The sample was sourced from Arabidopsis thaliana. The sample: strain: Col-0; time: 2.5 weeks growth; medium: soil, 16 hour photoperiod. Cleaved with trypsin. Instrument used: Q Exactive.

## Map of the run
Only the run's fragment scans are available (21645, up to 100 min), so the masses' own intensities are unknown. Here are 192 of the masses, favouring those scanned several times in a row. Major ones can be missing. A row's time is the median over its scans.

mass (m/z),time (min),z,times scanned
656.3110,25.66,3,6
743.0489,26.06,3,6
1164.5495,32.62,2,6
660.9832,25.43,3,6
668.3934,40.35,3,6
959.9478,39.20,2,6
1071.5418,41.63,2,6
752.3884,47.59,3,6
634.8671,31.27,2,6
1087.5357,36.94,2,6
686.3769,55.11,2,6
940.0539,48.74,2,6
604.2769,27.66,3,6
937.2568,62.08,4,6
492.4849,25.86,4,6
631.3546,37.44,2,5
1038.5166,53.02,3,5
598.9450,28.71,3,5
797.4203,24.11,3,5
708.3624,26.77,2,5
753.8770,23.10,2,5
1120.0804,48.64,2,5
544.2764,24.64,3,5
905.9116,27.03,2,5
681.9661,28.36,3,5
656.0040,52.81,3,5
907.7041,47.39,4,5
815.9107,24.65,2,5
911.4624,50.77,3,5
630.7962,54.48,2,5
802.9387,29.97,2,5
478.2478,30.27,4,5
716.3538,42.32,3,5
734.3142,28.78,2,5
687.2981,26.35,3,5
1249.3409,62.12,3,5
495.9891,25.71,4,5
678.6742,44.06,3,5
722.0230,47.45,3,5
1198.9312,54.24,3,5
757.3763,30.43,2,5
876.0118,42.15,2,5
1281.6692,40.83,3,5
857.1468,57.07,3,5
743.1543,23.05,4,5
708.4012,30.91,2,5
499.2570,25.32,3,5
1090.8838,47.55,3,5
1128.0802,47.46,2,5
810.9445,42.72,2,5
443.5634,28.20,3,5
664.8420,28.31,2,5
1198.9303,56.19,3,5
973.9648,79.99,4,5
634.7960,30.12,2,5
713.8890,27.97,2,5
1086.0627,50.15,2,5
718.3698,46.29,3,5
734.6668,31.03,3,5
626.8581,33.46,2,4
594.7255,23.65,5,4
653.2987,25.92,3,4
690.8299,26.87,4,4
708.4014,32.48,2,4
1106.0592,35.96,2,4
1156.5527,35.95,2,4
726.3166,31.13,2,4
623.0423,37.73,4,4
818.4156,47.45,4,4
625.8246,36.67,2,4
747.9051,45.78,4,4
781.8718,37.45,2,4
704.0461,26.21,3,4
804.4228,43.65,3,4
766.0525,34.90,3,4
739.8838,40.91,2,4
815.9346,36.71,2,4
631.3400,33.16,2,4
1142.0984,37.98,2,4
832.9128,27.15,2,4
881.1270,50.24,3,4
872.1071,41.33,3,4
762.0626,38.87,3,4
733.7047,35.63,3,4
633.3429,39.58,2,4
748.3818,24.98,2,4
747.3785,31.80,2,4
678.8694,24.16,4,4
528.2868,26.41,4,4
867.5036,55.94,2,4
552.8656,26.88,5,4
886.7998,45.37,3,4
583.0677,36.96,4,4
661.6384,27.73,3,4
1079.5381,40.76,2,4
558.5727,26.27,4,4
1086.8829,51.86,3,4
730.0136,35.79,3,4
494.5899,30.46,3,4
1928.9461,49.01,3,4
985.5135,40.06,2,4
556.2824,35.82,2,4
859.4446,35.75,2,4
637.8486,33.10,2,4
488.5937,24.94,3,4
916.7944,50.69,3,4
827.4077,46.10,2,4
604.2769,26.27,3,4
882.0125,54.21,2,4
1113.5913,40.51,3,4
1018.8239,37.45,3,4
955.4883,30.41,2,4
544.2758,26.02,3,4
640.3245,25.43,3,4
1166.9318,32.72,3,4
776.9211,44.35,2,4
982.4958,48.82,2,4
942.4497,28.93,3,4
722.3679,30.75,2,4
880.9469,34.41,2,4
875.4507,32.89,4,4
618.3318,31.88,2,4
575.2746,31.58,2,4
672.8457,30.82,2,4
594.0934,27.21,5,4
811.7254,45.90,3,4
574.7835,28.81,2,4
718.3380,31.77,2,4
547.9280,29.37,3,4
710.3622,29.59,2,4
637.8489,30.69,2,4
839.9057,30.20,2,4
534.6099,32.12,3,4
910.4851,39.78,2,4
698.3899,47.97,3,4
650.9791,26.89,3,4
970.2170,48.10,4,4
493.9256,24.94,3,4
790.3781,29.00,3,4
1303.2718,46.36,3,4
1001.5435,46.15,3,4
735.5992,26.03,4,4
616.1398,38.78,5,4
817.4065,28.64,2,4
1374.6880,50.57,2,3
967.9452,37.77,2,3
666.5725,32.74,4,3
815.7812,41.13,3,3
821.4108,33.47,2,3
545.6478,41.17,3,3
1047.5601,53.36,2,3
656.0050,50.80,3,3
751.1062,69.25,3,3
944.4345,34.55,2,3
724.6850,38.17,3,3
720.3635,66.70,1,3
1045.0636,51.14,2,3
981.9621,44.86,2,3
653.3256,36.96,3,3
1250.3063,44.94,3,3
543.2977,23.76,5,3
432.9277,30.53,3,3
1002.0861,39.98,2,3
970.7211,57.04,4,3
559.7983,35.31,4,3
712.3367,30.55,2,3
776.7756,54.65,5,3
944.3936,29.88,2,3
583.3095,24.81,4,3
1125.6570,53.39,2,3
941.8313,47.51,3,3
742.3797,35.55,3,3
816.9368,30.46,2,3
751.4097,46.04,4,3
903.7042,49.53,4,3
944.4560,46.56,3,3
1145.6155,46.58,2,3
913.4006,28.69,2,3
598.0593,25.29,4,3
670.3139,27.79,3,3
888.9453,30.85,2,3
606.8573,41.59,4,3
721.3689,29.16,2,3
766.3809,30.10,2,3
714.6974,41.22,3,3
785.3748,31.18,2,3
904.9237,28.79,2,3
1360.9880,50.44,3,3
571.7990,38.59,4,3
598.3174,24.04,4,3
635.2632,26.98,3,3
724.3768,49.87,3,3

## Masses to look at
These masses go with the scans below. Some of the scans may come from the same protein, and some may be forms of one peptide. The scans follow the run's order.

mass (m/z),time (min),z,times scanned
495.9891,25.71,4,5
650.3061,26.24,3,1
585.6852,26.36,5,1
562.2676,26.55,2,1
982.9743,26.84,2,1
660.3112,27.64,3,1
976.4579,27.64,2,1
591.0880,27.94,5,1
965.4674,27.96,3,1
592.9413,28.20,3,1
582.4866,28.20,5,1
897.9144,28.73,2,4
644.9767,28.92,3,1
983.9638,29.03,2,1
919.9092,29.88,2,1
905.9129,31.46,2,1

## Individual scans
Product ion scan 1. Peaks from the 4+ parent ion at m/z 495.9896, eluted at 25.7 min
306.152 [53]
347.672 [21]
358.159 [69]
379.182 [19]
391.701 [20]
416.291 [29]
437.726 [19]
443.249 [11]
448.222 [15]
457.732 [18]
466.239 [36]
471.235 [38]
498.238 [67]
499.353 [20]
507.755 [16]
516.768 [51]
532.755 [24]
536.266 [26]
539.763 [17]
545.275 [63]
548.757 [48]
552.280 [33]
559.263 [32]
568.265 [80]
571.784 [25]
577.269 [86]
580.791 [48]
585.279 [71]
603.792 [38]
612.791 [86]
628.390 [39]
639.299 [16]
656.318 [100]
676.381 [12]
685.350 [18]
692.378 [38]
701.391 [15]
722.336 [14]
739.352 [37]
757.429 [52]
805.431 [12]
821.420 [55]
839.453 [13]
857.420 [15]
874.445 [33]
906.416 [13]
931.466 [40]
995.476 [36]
Peak identities: 416.291 (y3) | 692.378 (y5) | 821.420 (y6) | 995.476 (y7) | 498.238 (y7^2) | 548.757 (y8^2) | 577.269 (y9^2) | 612.791 (y10^2) | 471.235 (b4) | 585.279 (b5) | 656.318 (b6) | 379.182 (b7^2) | 931.466 (y7-64) | 466.239 (y7-64^2) | 539.763 (y8-18^2) | 545.275 (y9-64^2) | 568.265 (y9-18^2) | 580.791 (y10-64^2) | 603.792 (y10-18^2) | 639.299 (b6-17) | 739.352 (b7-18)
Possible peptides:
1) GHYLNATAGTC(pam)EEM(ox)IKR, 0.45
2) GHYLNATAGTC(pam)EEM(ox)LKR, 0.45
Mass alone cannot separate the I and L versions.

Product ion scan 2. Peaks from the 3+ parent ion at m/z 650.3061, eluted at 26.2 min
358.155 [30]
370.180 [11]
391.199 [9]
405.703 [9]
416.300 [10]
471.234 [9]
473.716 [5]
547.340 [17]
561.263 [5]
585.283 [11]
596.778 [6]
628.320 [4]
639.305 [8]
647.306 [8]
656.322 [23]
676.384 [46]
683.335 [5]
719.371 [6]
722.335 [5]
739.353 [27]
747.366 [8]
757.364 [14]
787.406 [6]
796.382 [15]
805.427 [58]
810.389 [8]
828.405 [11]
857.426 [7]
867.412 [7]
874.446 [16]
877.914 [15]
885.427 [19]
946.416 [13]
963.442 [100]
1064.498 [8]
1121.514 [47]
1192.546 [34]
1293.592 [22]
Peak identities: 416.300 (y3) | 963.442 (y7) | 1064.498 (y8) | 1121.514 (y9) | 561.263 (y9^2) | 1192.546 (y10) | 596.778 (y10^2) | 1293.592 (y11) | 647.306 (y11^2) | 796.382 (y14^2) | 877.914 (y15^2) | 358.155 (b3) | 471.234 (b4) | 585.283 (b5) | 656.322 (b6) | 757.364 (b7) | 828.405 (b8) | 885.427 (b9) | 946.416 (y7-17) | 473.716 (y7-17^2) | 739.353 (b7-18) | 370.180 (b7-18^2) | 810.389 (b8-18) | 405.703 (b8-18^2) | 867.412 (b9-18) | 628.320 (a6) | 857.426 (a9) | 391.199 (internal YLN)
Possible peptides:
1) GHYLNATAGTC(cam)E(-h2o)EM(ox)IKR, 0.30
2) GHYLNATAGTC(cam)E(-h2o)EM(ox)LKR, 0.30
3) GHYLNATAGTC(cam)EE(-h2o)M(ox)IKR, 0.30

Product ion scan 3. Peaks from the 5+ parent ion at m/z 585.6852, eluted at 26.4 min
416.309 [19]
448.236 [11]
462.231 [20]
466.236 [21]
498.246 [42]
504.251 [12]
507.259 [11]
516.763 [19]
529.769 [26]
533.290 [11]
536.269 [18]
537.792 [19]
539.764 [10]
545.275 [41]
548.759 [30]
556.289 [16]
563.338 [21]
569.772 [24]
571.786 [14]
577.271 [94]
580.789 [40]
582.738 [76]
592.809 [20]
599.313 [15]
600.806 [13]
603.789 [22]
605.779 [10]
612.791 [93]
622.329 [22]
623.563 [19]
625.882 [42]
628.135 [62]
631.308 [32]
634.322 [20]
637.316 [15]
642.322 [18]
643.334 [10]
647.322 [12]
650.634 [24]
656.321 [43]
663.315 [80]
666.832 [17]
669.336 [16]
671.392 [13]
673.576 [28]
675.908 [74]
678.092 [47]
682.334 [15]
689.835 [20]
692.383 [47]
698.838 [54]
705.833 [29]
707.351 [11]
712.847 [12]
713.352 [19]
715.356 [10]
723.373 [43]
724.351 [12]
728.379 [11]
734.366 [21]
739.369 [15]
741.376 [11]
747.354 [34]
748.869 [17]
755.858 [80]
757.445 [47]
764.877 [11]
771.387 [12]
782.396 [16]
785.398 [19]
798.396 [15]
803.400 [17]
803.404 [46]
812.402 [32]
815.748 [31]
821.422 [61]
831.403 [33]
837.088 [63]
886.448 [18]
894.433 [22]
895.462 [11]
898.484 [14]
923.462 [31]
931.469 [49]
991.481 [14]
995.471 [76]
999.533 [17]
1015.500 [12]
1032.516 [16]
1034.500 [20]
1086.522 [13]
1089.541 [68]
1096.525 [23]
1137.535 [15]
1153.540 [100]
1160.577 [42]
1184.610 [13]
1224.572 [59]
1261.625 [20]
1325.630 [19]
Peak identities: 563.338 (y4) | 692.383 (y5) | 821.422 (y6) | 995.471 (y7) | 498.246 (y7^2) | 1096.525 (y8) | 548.759 (y8^2) | 1153.540 (y9) | 577.271 (y9^2) | 1224.572 (y10) | 612.791 (y10^2) | 1325.630 (y11) | 663.315 (y11^2) | 698.838 (y12^2) | 755.858 (y13^2) | 812.402 (y14^2) | 741.376 (y19^3) | 803.400 (y21^3) | 837.088 (y22^3) | 569.772 (b11^2) | 764.877 (b14^2) | 886.448 (b17^2) | 803.404 (y6-18) | 931.469 (y7-64) | 1032.516 (y8-64) | 516.763 (y8-64^2) | 539.764 (y8-18^2) | 1089.541 (y9-64) | 545.275 (y9-64^2) | 1160.577 (y10-64) | 580.789 (y10-64^2) | 603.789 (y10-18^2) | 1261.625 (y11-64) | 666.832 (y12-64^2) | 689.835 (y12-18^2) | 747.354 (y13-17^2)
Possible peptides:
1) SQAETGEIKGHYLNATAGTC(pam)EEM(ox)IKR, 0.45
2) SQAETGEIKGHYLNATAGTC(pam)EEM(ox)LKR, 0.45
Mass alone cannot separate the I and L versions.

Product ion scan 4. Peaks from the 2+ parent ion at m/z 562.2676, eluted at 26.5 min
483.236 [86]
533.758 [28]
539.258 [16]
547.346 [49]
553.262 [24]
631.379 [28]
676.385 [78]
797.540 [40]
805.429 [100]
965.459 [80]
Peak identities: 547.346 (y4) | 676.385 (y5) | 805.429 (y6) | 965.459 (y7) | 483.236 (y7^2) | 533.758 (y8^2) | 553.262 (precursor-18^2)
Possible peptides:
1) GTC(cam)EEMIKR, 0.50
2) GTC(cam)EEMLKR, 0.50
Mass alone cannot separate the I and L versions.

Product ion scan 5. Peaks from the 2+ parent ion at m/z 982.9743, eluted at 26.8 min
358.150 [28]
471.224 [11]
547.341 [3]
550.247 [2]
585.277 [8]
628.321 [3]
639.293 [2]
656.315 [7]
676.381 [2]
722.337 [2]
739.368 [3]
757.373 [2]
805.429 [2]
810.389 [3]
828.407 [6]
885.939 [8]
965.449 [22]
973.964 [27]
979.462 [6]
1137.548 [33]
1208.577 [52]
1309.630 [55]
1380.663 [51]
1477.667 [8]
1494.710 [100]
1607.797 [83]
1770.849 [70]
Peak identities: 547.341 (y4) | 676.381 (y5) | 805.429 (y6) | 979.462 (y7) | 1137.548 (y9) | 1208.577 (y10) | 1309.630 (y11) | 1380.663 (y12) | 1494.710 (y13) | 1607.797 (y14) | 1770.849 (y15) | 885.939 (y15^2) | 358.150 (b3) | 585.277 (b5) | 656.315 (b6) | 757.373 (b7) | 828.407 (b8) | 1477.667 (y13-17) | 639.293 (b6-17) | 810.389 (b8-18) | 628.321 (a6) | 973.964 (precursor-18^2)
Possible peptides:
1) GHYLNATAGTC(pam)EEMIKR, 0.45
2) GHYLNATAGTC(pam)EEMLKR, 0.45
Mass alone cannot separate the I and L versions.

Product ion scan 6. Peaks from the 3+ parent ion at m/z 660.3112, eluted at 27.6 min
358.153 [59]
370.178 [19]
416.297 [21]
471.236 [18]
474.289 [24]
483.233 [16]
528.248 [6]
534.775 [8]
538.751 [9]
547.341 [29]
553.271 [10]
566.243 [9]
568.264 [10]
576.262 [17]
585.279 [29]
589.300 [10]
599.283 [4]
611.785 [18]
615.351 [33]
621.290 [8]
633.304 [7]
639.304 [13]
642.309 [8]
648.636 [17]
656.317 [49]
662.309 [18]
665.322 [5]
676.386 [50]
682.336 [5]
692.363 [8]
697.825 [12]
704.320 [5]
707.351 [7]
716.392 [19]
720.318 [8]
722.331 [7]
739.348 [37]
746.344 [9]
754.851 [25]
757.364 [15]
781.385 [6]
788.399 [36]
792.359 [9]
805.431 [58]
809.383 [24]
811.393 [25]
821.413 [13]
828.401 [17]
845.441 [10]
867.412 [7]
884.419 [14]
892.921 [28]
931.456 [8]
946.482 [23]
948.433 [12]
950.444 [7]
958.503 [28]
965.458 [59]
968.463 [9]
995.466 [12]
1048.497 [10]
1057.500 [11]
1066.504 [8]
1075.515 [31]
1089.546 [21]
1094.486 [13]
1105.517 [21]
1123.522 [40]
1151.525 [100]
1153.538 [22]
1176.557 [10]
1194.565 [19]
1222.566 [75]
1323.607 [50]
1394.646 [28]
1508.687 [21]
Peak identities: 416.297 (y3) | 547.341 (y4) | 676.386 (y5) | 805.431 (y6) | 965.458 (y7) | 483.233 (y7^2) | 1151.525 (y9) | 576.262 (y9^2) | 1222.566 (y10) | 611.785 (y10^2) | 1323.607 (y11) | 662.309 (y11^2) | 1394.646 (y12) | 697.825 (y12^2) | 1508.687 (y13) | 754.851 (y13^2) | 811.393 (y14^2) | 892.921 (y15^2) | 358.153 (b3) | 471.236 (b4) | 585.279 (b5) | 656.317 (b6) | 757.364 (b7) | 828.401 (b8) | 788.399 (y6-17) | 948.433 (y7-17) | 538.751 (y8-18^2) | 746.344 (y13-17^2) | 884.419 (y15-17^2) | 739.348 (b7-18) | 370.178 (b7-18^2) | 867.412 (b9-18)
Possible peptides:
1) GHYLNATAGT(fo)C(cam)EEMIKR, 0.45
2) GHYLNATAGT(fo)C(cam)EEMLKR, 0.45
Mass alone cannot separate the I and L versions.

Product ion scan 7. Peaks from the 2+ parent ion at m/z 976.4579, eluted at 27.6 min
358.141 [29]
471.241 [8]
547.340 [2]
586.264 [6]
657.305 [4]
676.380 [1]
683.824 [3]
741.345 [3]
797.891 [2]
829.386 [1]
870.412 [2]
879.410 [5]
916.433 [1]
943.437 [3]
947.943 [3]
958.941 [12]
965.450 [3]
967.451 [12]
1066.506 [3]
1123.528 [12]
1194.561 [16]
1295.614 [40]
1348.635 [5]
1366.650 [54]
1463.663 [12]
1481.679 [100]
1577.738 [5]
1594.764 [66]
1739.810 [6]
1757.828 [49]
Peak identities: 547.340 (y4) | 676.380 (y5) | 965.450 (y7) | 1066.506 (y8) | 1123.528 (y9) | 1194.561 (y10) | 1295.614 (y11) | 1366.650 (y12) | 683.824 (y12^2) | 1481.679 (y13) | 741.345 (y13^2) | 1594.764 (y14) | 797.891 (y14^2) | 1757.828 (y15) | 879.410 (y15^2) | 947.943 (y16^2) | 471.241 (b4) | 586.264 (b5) | 657.305 (b6) | 829.386 (b8) | 1348.635 (y12-18) | 1463.663 (y13-18) | 1577.738 (y14-17) | 1739.810 (y15-18) | 870.412 (y15-18^2) | 967.451 (precursor-18^2)
Possible peptides:
1) GHYLN(deam)ATAGTC(cam)EEMIKR, 0.50
2) GHYLN(deam)ATAGTC(cam)EEMLKR, 0.50
Mass alone cannot separate the I and L versions.

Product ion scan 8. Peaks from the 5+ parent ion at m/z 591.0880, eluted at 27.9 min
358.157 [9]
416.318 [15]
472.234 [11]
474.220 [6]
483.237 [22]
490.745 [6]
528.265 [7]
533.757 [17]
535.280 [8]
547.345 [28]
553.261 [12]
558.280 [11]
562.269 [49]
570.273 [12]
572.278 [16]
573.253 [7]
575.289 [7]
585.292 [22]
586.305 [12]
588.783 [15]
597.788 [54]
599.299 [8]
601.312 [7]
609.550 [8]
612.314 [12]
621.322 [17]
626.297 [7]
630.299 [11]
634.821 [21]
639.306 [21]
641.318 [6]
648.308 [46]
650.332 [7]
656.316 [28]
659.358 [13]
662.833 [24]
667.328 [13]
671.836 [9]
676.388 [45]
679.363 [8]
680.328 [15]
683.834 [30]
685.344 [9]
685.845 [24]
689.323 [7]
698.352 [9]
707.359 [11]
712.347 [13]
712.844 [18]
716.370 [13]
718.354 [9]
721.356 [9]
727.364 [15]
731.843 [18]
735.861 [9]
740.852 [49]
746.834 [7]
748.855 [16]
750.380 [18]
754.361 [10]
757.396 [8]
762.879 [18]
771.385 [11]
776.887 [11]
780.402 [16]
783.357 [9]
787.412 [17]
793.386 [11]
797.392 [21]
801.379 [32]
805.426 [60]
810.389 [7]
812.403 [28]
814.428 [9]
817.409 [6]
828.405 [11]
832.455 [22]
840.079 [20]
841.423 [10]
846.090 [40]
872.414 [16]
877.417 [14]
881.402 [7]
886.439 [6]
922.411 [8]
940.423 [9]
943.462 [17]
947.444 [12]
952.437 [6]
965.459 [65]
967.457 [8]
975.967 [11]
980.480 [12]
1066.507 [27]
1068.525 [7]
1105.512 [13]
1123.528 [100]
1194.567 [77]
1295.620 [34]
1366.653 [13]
Peak identities: 547.345 (y4) | 676.388 (y5) | 805.426 (y6) | 965.459 (y7) | 483.237 (y7^2) | 1066.507 (y8) | 533.757 (y8^2) | 1123.528 (y9) | 562.269 (y9^2) | 1194.567 (y10) | 597.788 (y10^2) | 1295.620 (y11) | 648.308 (y11^2) | 1366.653 (y12) | 683.834 (y12^2) | 740.852 (y13^2) | 797.392 (y14^2) | 975.967 (y17^2) | 1068.525 (y18^2) | 750.380 (y19^3) | 812.403 (y21^3) | 846.090 (y22^3) | 793.386 (b14^2) | 943.462 (b18^2) | 659.358 (y5-17) | 787.412 (y6-18) | 1105.512 (y9-18) | 553.261 (y9-18^2) | 588.783 (y10-18^2) | 639.306 (y11-18^2) | 731.843 (y13-18^2) | 967.457 (y17-17^2) | 727.364 (b13-18^2)
Possible peptides:
1) SQAETGEIK(cam)GHYLNATAGTC(cam)EEMIKR, 0.30
2) SQAETGEIK(cam)GHYLNATAGTC(cam)EEMLKR, 0.30
3) SQAETGEIKGH(cam)YLNATAGTC(cam)EEMIKR, 0.10

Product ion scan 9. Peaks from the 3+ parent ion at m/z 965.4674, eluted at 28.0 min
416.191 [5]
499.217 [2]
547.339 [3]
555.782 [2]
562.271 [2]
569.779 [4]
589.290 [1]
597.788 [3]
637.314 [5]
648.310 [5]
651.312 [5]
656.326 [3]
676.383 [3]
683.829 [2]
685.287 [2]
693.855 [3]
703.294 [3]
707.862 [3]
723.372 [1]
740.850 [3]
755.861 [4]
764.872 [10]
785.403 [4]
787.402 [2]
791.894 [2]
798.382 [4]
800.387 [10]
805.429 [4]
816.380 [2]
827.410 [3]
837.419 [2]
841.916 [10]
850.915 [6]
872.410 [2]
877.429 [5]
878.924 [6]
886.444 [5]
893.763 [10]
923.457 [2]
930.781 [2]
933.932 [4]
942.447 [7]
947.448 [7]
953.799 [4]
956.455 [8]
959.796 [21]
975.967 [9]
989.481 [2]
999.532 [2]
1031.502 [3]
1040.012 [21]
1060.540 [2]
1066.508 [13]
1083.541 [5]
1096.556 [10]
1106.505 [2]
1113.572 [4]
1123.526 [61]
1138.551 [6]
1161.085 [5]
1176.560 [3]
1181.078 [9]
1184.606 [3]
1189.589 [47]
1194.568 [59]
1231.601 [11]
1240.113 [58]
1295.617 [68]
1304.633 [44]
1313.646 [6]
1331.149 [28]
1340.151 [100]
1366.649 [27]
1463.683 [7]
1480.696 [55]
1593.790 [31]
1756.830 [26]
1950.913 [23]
Peak identities: 547.339 (y4) | 676.383 (y5) | 805.429 (y6) | 1066.508 (y8) | 1123.526 (y9) | 562.271 (y9^2) | 1194.568 (y10) | 597.788 (y10^2) | 1295.617 (y11) | 648.310 (y11^2) | 1366.649 (y12) | 683.829 (y12^2) | 1480.696 (y13) | 740.850 (y13^2) | 1593.790 (y14) | 1756.830 (y15) | 878.924 (y15^2) | 947.448 (y16^2) | 1950.913 (y17) | 975.967 (y17^2) | 1040.012 (y18^2) | 1096.556 (y19^2) | 1161.085 (y20^2) | 1189.589 (y21^2) | 1240.113 (y22^2) | 1304.633 (y23^2) | 1340.151 (y24^2) | 703.294 (b7) | 816.380 (b8) | 1138.551 (b11) | 569.779 (b11^2) | 651.312 (b12^2) | 707.862 (b13^2) | 764.872 (b14^2) | 800.387 (b15^2) | 850.915 (b16^2) | 886.444 (b17^2) | 1106.505 (y9-17) | 1176.560 (y10-18) | 1463.683 (y13-17) | 1031.502 (y18-17^2) | 1181.078 (y21-17^2) | 1231.601 (y22-17^2) | 1331.149 (y24-18^2) | 499.217 (b5-18) | 685.287 (b7-18) | 755.861 (b14-18^2) | 841.916 (b16-18^2) | 877.429 (b17-18^2) | 956.455 (b19-18^2) | 959.796 (precursor-17^3)
Possible peptides:
1) SQAETGEIKGHYLNATAGTC(cam)EEMIKR, 0.50
2) SQAETGEIKGHYLNATAGTC(cam)EEMLKR, 0.50
Mass alone cannot separate the I and L versions.

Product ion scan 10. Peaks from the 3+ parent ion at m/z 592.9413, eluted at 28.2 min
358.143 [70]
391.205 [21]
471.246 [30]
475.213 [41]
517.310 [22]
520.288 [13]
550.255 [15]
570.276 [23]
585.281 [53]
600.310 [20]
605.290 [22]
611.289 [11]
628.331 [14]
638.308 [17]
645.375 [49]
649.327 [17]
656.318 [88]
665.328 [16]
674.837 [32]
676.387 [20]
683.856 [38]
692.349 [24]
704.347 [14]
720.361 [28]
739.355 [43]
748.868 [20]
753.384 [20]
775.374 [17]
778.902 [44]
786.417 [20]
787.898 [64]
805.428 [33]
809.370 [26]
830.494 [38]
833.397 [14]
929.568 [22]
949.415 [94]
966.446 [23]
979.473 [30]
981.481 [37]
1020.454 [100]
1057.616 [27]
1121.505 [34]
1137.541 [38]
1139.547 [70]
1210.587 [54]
Peak identities: 520.288 (y4) | 649.327 (y5) | 949.415 (y8) | 475.213 (y8^2) | 1020.454 (y9) | 1121.505 (y10) | 585.281 (b5) | 656.318 (b6) | 638.308 (b6-18) | 739.355 (b7-18)
Possible peptides:
1) GHYLNATAGT(-h2o)C(cam)EEMIK, 0.20
2) GHYLNATAGT(-h2o)C(cam)EEMLK, 0.20
Mass alone cannot separate the I and L versions.

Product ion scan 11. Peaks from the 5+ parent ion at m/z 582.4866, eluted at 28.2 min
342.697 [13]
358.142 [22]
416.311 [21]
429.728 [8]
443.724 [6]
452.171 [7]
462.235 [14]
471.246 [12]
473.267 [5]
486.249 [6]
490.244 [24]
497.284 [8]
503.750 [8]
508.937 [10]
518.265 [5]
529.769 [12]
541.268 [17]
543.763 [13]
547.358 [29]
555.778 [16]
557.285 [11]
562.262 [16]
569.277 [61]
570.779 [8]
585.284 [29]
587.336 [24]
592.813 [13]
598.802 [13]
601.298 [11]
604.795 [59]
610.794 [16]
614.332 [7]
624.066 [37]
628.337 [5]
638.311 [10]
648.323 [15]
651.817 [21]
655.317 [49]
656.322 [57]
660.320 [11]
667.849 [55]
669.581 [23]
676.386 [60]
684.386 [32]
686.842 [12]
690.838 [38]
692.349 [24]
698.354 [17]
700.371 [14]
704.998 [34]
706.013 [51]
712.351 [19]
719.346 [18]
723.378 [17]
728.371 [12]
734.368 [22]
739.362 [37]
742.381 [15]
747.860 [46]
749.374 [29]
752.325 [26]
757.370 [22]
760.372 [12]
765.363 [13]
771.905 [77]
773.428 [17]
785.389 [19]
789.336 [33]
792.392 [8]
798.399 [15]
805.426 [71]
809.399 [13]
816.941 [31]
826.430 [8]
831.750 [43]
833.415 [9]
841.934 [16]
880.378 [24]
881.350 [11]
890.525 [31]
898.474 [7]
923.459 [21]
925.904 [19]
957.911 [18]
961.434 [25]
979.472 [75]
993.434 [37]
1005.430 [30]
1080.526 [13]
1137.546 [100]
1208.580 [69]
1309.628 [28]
Peak identities: 676.386 (y5) | 805.426 (y6) | 979.472 (y7) | 490.244 (y7^2) | 1080.526 (y8) | 1137.546 (y9) | 569.277 (y9^2) | 1208.580 (y10) | 604.795 (y10^2) | 1309.628 (y11) | 655.317 (y11^2) | 690.838 (y12^2) | 747.860 (y13^2) | 698.354 (y18^3) | 831.750 (y22^3) | 462.235 (internal YLNA) | 486.249 (internal KGHY)
Possible peptides:
1) SQAETGEIKGHYLNATAGTC(pam)EEMIKR, 0.20
2) SQAETGEIKGHYLNATAGTC(pam)EEMLKR, 0.20
Mass alone cannot separate the I and L versions.

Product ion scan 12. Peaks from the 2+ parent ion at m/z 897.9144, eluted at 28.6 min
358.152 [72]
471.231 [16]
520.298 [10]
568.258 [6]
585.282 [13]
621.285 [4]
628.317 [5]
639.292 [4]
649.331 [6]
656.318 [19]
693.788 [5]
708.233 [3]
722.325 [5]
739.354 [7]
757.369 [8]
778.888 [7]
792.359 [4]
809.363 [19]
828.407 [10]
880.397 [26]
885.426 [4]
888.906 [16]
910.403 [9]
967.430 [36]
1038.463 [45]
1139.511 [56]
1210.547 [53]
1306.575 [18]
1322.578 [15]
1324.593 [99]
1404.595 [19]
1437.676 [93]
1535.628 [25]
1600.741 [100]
Peak identities: 649.331 (y5) | 809.363 (y6) | 910.403 (y7) | 967.430 (y8) | 1038.463 (y9) | 1139.511 (y10) | 1210.547 (y11) | 1324.593 (y12) | 1437.676 (y13) | 1600.741 (y14) | 358.152 (b3) | 471.231 (b4) | 585.282 (b5) | 656.318 (b6) | 757.369 (b7) | 828.407 (b8) | 885.426 (b9) | 1404.595 (b13) | 1535.628 (b14) | 1306.575 (y12-18) | 792.359 (y14-17^2) | 568.258 (b5-17) | 639.292 (b6-17) | 739.354 (b7-18) | 693.788 (b13-18^2) | 888.906 (precursor-18^2)
Possible peptides:
1) GHYLNATAGTC(cam)EEMIK, 0.50
2) GHYLNATAGTC(cam)EEMLK, 0.50
Mass alone cannot separate the I and L versions.

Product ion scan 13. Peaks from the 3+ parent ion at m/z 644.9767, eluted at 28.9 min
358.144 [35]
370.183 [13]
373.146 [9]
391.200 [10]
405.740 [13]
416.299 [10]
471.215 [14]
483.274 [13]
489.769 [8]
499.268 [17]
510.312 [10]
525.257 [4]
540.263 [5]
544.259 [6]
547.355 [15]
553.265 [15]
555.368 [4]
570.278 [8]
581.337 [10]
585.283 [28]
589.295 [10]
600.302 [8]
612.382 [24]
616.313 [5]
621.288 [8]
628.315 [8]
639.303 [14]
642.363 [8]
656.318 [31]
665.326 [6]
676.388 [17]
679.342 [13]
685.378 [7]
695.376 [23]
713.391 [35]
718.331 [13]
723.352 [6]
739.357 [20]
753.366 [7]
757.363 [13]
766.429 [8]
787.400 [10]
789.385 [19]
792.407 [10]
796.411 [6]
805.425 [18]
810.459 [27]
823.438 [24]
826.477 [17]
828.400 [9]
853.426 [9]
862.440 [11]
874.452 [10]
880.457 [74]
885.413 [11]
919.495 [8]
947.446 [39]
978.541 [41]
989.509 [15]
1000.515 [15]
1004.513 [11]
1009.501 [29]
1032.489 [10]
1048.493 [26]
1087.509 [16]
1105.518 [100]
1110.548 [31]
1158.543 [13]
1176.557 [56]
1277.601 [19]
Peak identities: 416.299 (y3) | 676.388 (y5) | 947.446 (y7) | 1048.493 (y8) | 1105.518 (y9) | 553.265 (y9^2) | 1176.557 (y10) | 1277.601 (y11) | 639.303 (y11^2) | 585.283 (b5) | 656.318 (b6) | 757.363 (b7) | 828.400 (b8) | 885.413 (b9) | 1087.509 (y9-18) | 544.259 (y9-18^2) | 1158.543 (y10-18) | 739.357 (b7-18) | 370.183 (b7-18^2) | 391.200 (internal YLN)
Possible peptides:
1) GHYLNATAGTC(cam)E(-h2o)EMIKR, 0.40
2) GHYLNATAGTC(cam)E(-h2o)EMLKR, 0.40
3) GHYLNATAGT(-h2o)C(cam)EEMIKR, 0.10

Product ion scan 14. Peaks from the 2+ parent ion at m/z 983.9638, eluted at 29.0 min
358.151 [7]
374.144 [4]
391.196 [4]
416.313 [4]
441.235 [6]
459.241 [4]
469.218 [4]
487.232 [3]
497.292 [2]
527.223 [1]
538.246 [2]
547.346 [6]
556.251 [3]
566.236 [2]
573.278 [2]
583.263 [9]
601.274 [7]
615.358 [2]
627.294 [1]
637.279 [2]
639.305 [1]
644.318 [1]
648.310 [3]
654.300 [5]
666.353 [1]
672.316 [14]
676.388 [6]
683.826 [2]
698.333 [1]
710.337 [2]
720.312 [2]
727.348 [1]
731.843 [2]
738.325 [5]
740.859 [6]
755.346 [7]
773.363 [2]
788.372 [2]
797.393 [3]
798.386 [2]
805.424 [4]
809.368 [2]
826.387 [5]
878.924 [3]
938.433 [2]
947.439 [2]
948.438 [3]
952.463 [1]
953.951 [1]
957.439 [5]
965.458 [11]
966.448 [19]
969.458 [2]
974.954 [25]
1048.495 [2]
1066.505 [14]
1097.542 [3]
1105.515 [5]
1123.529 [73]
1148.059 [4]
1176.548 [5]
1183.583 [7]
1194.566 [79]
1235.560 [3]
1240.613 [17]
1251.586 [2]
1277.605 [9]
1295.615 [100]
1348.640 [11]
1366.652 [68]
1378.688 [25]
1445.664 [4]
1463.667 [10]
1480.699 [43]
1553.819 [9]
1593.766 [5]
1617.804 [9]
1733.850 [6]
Peak identities: 547.346 (y4) | 676.388 (y5) | 805.424 (y6) | 965.458 (y7) | 1066.505 (y8) | 1123.529 (y9) | 1194.566 (y10) | 1295.615 (y11) | 648.310 (y11^2) | 1366.652 (y12) | 683.826 (y12^2) | 1480.699 (y13) | 740.859 (y13^2) | 1593.766 (y14) | 797.393 (y14^2) | 878.924 (y15^2) | 374.144 (b3) | 487.232 (b4) | 601.274 (b5) | 672.316 (b6) | 773.363 (b7) | 947.439 (y7-18) | 948.438 (y7-17) | 1048.495 (y8-18) | 1105.515 (y9-18) | 1176.548 (y10-18) | 1277.605 (y11-18) | 639.305 (y11-18^2) | 1348.640 (y12-18) | 1463.667 (y13-17) | 731.843 (y13-18^2) | 469.218 (b4-18) | 583.263 (b5-18) | 654.300 (b6-18) | 755.346 (b7-18) | 826.387 (b8-18) | 637.279 (b12-18^2) | 459.241 (a4) | 573.278 (a5) | 644.318 (a6) | 974.954 (precursor-18^2) | 391.196 (internal YLN)
Possible peptides:
1) GH(ox)YLNATAGTC(cam)EEMIKR, 0.35
2) GH(ox)YLNATAGTC(cam)EEMLKR, 0.35
Mass alone cannot separate the I and L versions.

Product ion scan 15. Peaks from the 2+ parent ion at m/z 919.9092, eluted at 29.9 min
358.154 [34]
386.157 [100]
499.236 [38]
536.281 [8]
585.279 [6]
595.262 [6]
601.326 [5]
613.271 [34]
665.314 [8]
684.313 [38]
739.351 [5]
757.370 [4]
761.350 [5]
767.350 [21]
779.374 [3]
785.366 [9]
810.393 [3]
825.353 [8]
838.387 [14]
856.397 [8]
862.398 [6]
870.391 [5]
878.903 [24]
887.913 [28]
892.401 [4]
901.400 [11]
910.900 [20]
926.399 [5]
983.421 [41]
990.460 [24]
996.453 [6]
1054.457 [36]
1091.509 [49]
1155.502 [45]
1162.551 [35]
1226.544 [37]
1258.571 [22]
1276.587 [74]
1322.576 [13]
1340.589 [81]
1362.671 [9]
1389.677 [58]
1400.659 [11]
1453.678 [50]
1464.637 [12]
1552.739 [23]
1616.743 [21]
Peak identities: 536.281 (y4) | 665.314 (y5) | 825.353 (y6) | 926.399 (y7) | 983.421 (y8) | 1054.457 (y9) | 1155.502 (y10) | 1226.544 (y11) | 1340.589 (y12) | 1453.678 (y13) | 1616.743 (y14) | 499.236 (b4) | 613.271 (b5) | 684.313 (b6) | 785.366 (b7) | 856.397 (b8) | 761.350 (y6-64) | 862.398 (y7-64) | 990.460 (y9-64) | 1091.509 (y10-64) | 1162.551 (y11-64) | 1276.587 (y12-64) | 1322.576 (y12-18) | 1389.677 (y13-64) | 1552.739 (y14-64) | 595.262 (b5-18) | 767.350 (b7-18) | 838.387 (b8-18) | 996.453 (b10-18) | 358.154 (a3) | 585.279 (a5) | 757.370 (a7) | 887.913 (precursor-64^2) | 910.900 (precursor-18^2)
Possible peptides:
1) (fo)-GHYLNATAGTC(cam)EEM(ox)IK, 0.45
2) (fo)-GHYLNATAGTC(cam)EEM(ox)LK, 0.45
Mass alone cannot separate the I and L versions.

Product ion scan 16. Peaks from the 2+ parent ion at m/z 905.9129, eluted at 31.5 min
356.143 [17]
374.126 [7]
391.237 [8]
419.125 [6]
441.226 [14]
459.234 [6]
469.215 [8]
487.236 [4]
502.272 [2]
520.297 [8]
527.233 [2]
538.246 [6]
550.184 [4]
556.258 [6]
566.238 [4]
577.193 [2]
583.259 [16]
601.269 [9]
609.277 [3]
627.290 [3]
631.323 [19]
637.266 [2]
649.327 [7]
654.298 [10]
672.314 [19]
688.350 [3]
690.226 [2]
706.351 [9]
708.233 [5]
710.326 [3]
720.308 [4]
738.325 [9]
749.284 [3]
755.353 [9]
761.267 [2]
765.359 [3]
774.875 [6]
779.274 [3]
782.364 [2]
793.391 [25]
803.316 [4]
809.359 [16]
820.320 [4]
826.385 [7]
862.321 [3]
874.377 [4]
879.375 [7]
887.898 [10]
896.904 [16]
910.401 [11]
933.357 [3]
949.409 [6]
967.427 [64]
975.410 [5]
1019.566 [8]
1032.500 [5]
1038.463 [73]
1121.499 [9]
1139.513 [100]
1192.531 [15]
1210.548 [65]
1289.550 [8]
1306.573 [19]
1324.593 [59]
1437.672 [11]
Peak identities: 391.237 (y3) | 649.327 (y5) | 809.359 (y6) | 910.401 (y7) | 967.427 (y8) | 1038.463 (y9) | 1139.513 (y10) | 1210.548 (y11) | 1324.593 (y12) | 1437.672 (y13) | 487.236 (b4) | 601.269 (b5) | 672.314 (b6) | 502.272 (y4-18) | 631.323 (y5-18) | 949.409 (y8-18) | 1121.499 (y10-18) | 1192.531 (y11-18) | 1306.573 (y12-18) | 710.326 (y13-18^2) | 469.215 (b4-18) | 583.259 (b5-18) | 654.298 (b6-18) | 755.353 (b7-18) | 826.385 (b8-18) | 637.266 (b12-18^2) | 459.234 (a4) | 896.904 (precursor-18^2) | 419.125 (internal C(cam)EE)
Possible peptides:
1) GH(ox)YLNATAGTC(cam)EEMIK, 0.35
2) GH(ox)YLNATAGTC(cam)EEMLK, 0.35
Mass alone cannot separate the I and L versions.

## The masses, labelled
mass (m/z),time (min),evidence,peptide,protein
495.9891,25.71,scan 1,GHYLNATAGTC(pam)EEM(ox)IKR (I or L uncertain),rbcL (or a close relative)
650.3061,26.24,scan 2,GHYLNATAGTC(cam)E(-h2o)EM(ox)IKR (site uncertain),rbcL (or a close relative)
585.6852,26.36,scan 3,SQAETGEIKGHYLNATAGTC(pam)EEM(ox)IKR (I or L uncertain),rbcL
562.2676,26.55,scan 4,GTC(cam)EEMIKR (I or L uncertain),rbcL (or a close relative)
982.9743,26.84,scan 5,GHYLNATAGTC(pam)EEMIKR (I or L uncertain),rbcL (or a close relative)
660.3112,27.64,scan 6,GHYLNATAGT(fo)C(cam)EEMIKR (I or L uncertain),rbcL (or a close relative)
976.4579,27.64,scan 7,GHYLN(deam)ATAGTC(cam)EEMIKR (I or L uncertain),rbcL (or a close relative)
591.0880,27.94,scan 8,SQAETGEIK(cam)GHYLNATAGTC(cam)EEMIKR (only a guess),"rbcL, if the peptide is right"
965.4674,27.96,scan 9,SQAETGEIKGHYLNATAGTC(cam)EEMIKR (I or L uncertain),rbcL
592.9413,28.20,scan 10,GHYLNATAGT(-h2o)C(cam)EEMIK (only a guess),"rbcL (or a close relative), if the peptide is right"
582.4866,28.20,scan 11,SQAETGEIKGHYLNATAGTC(pam)EEMIKR (only a guess),"rbcL, if the peptide is right"
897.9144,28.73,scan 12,GHYLNATAGTC(cam)EEMIK (I or L uncertain),rbcL (or a close relative)
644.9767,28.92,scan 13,GHYLNATAGTC(cam)E(-h2o)EMIKR (site uncertain),rbcL (or a close relative)
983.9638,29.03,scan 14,GH(ox)YLNATAGTC(cam)EEMIKR (only a guess),"rbcL (or a close relative), if the peptide is right"
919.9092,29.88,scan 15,(fo)-GHYLNATAGTC(cam)EEM(ox)IK (I or L uncertain),rbcL (or a close relative)
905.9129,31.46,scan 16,GH(ox)YLNATAGTC(cam)EEMIK (only a guess),"rbcL (or a close relative), if the peptide is right"

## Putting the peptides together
- Scans 1, 2, 3, 4, 5, 6, 7, 9, 12, 13 and 15: 4 peptides of Ribulose bisphosphate carboxylase large chain (rbcL, O03042). These scans cover residues 228-253 of its 479 residues. 3 of the peptides could also come from a close relative. Scans 8, 10, 11, 14 and 16 may belong here too.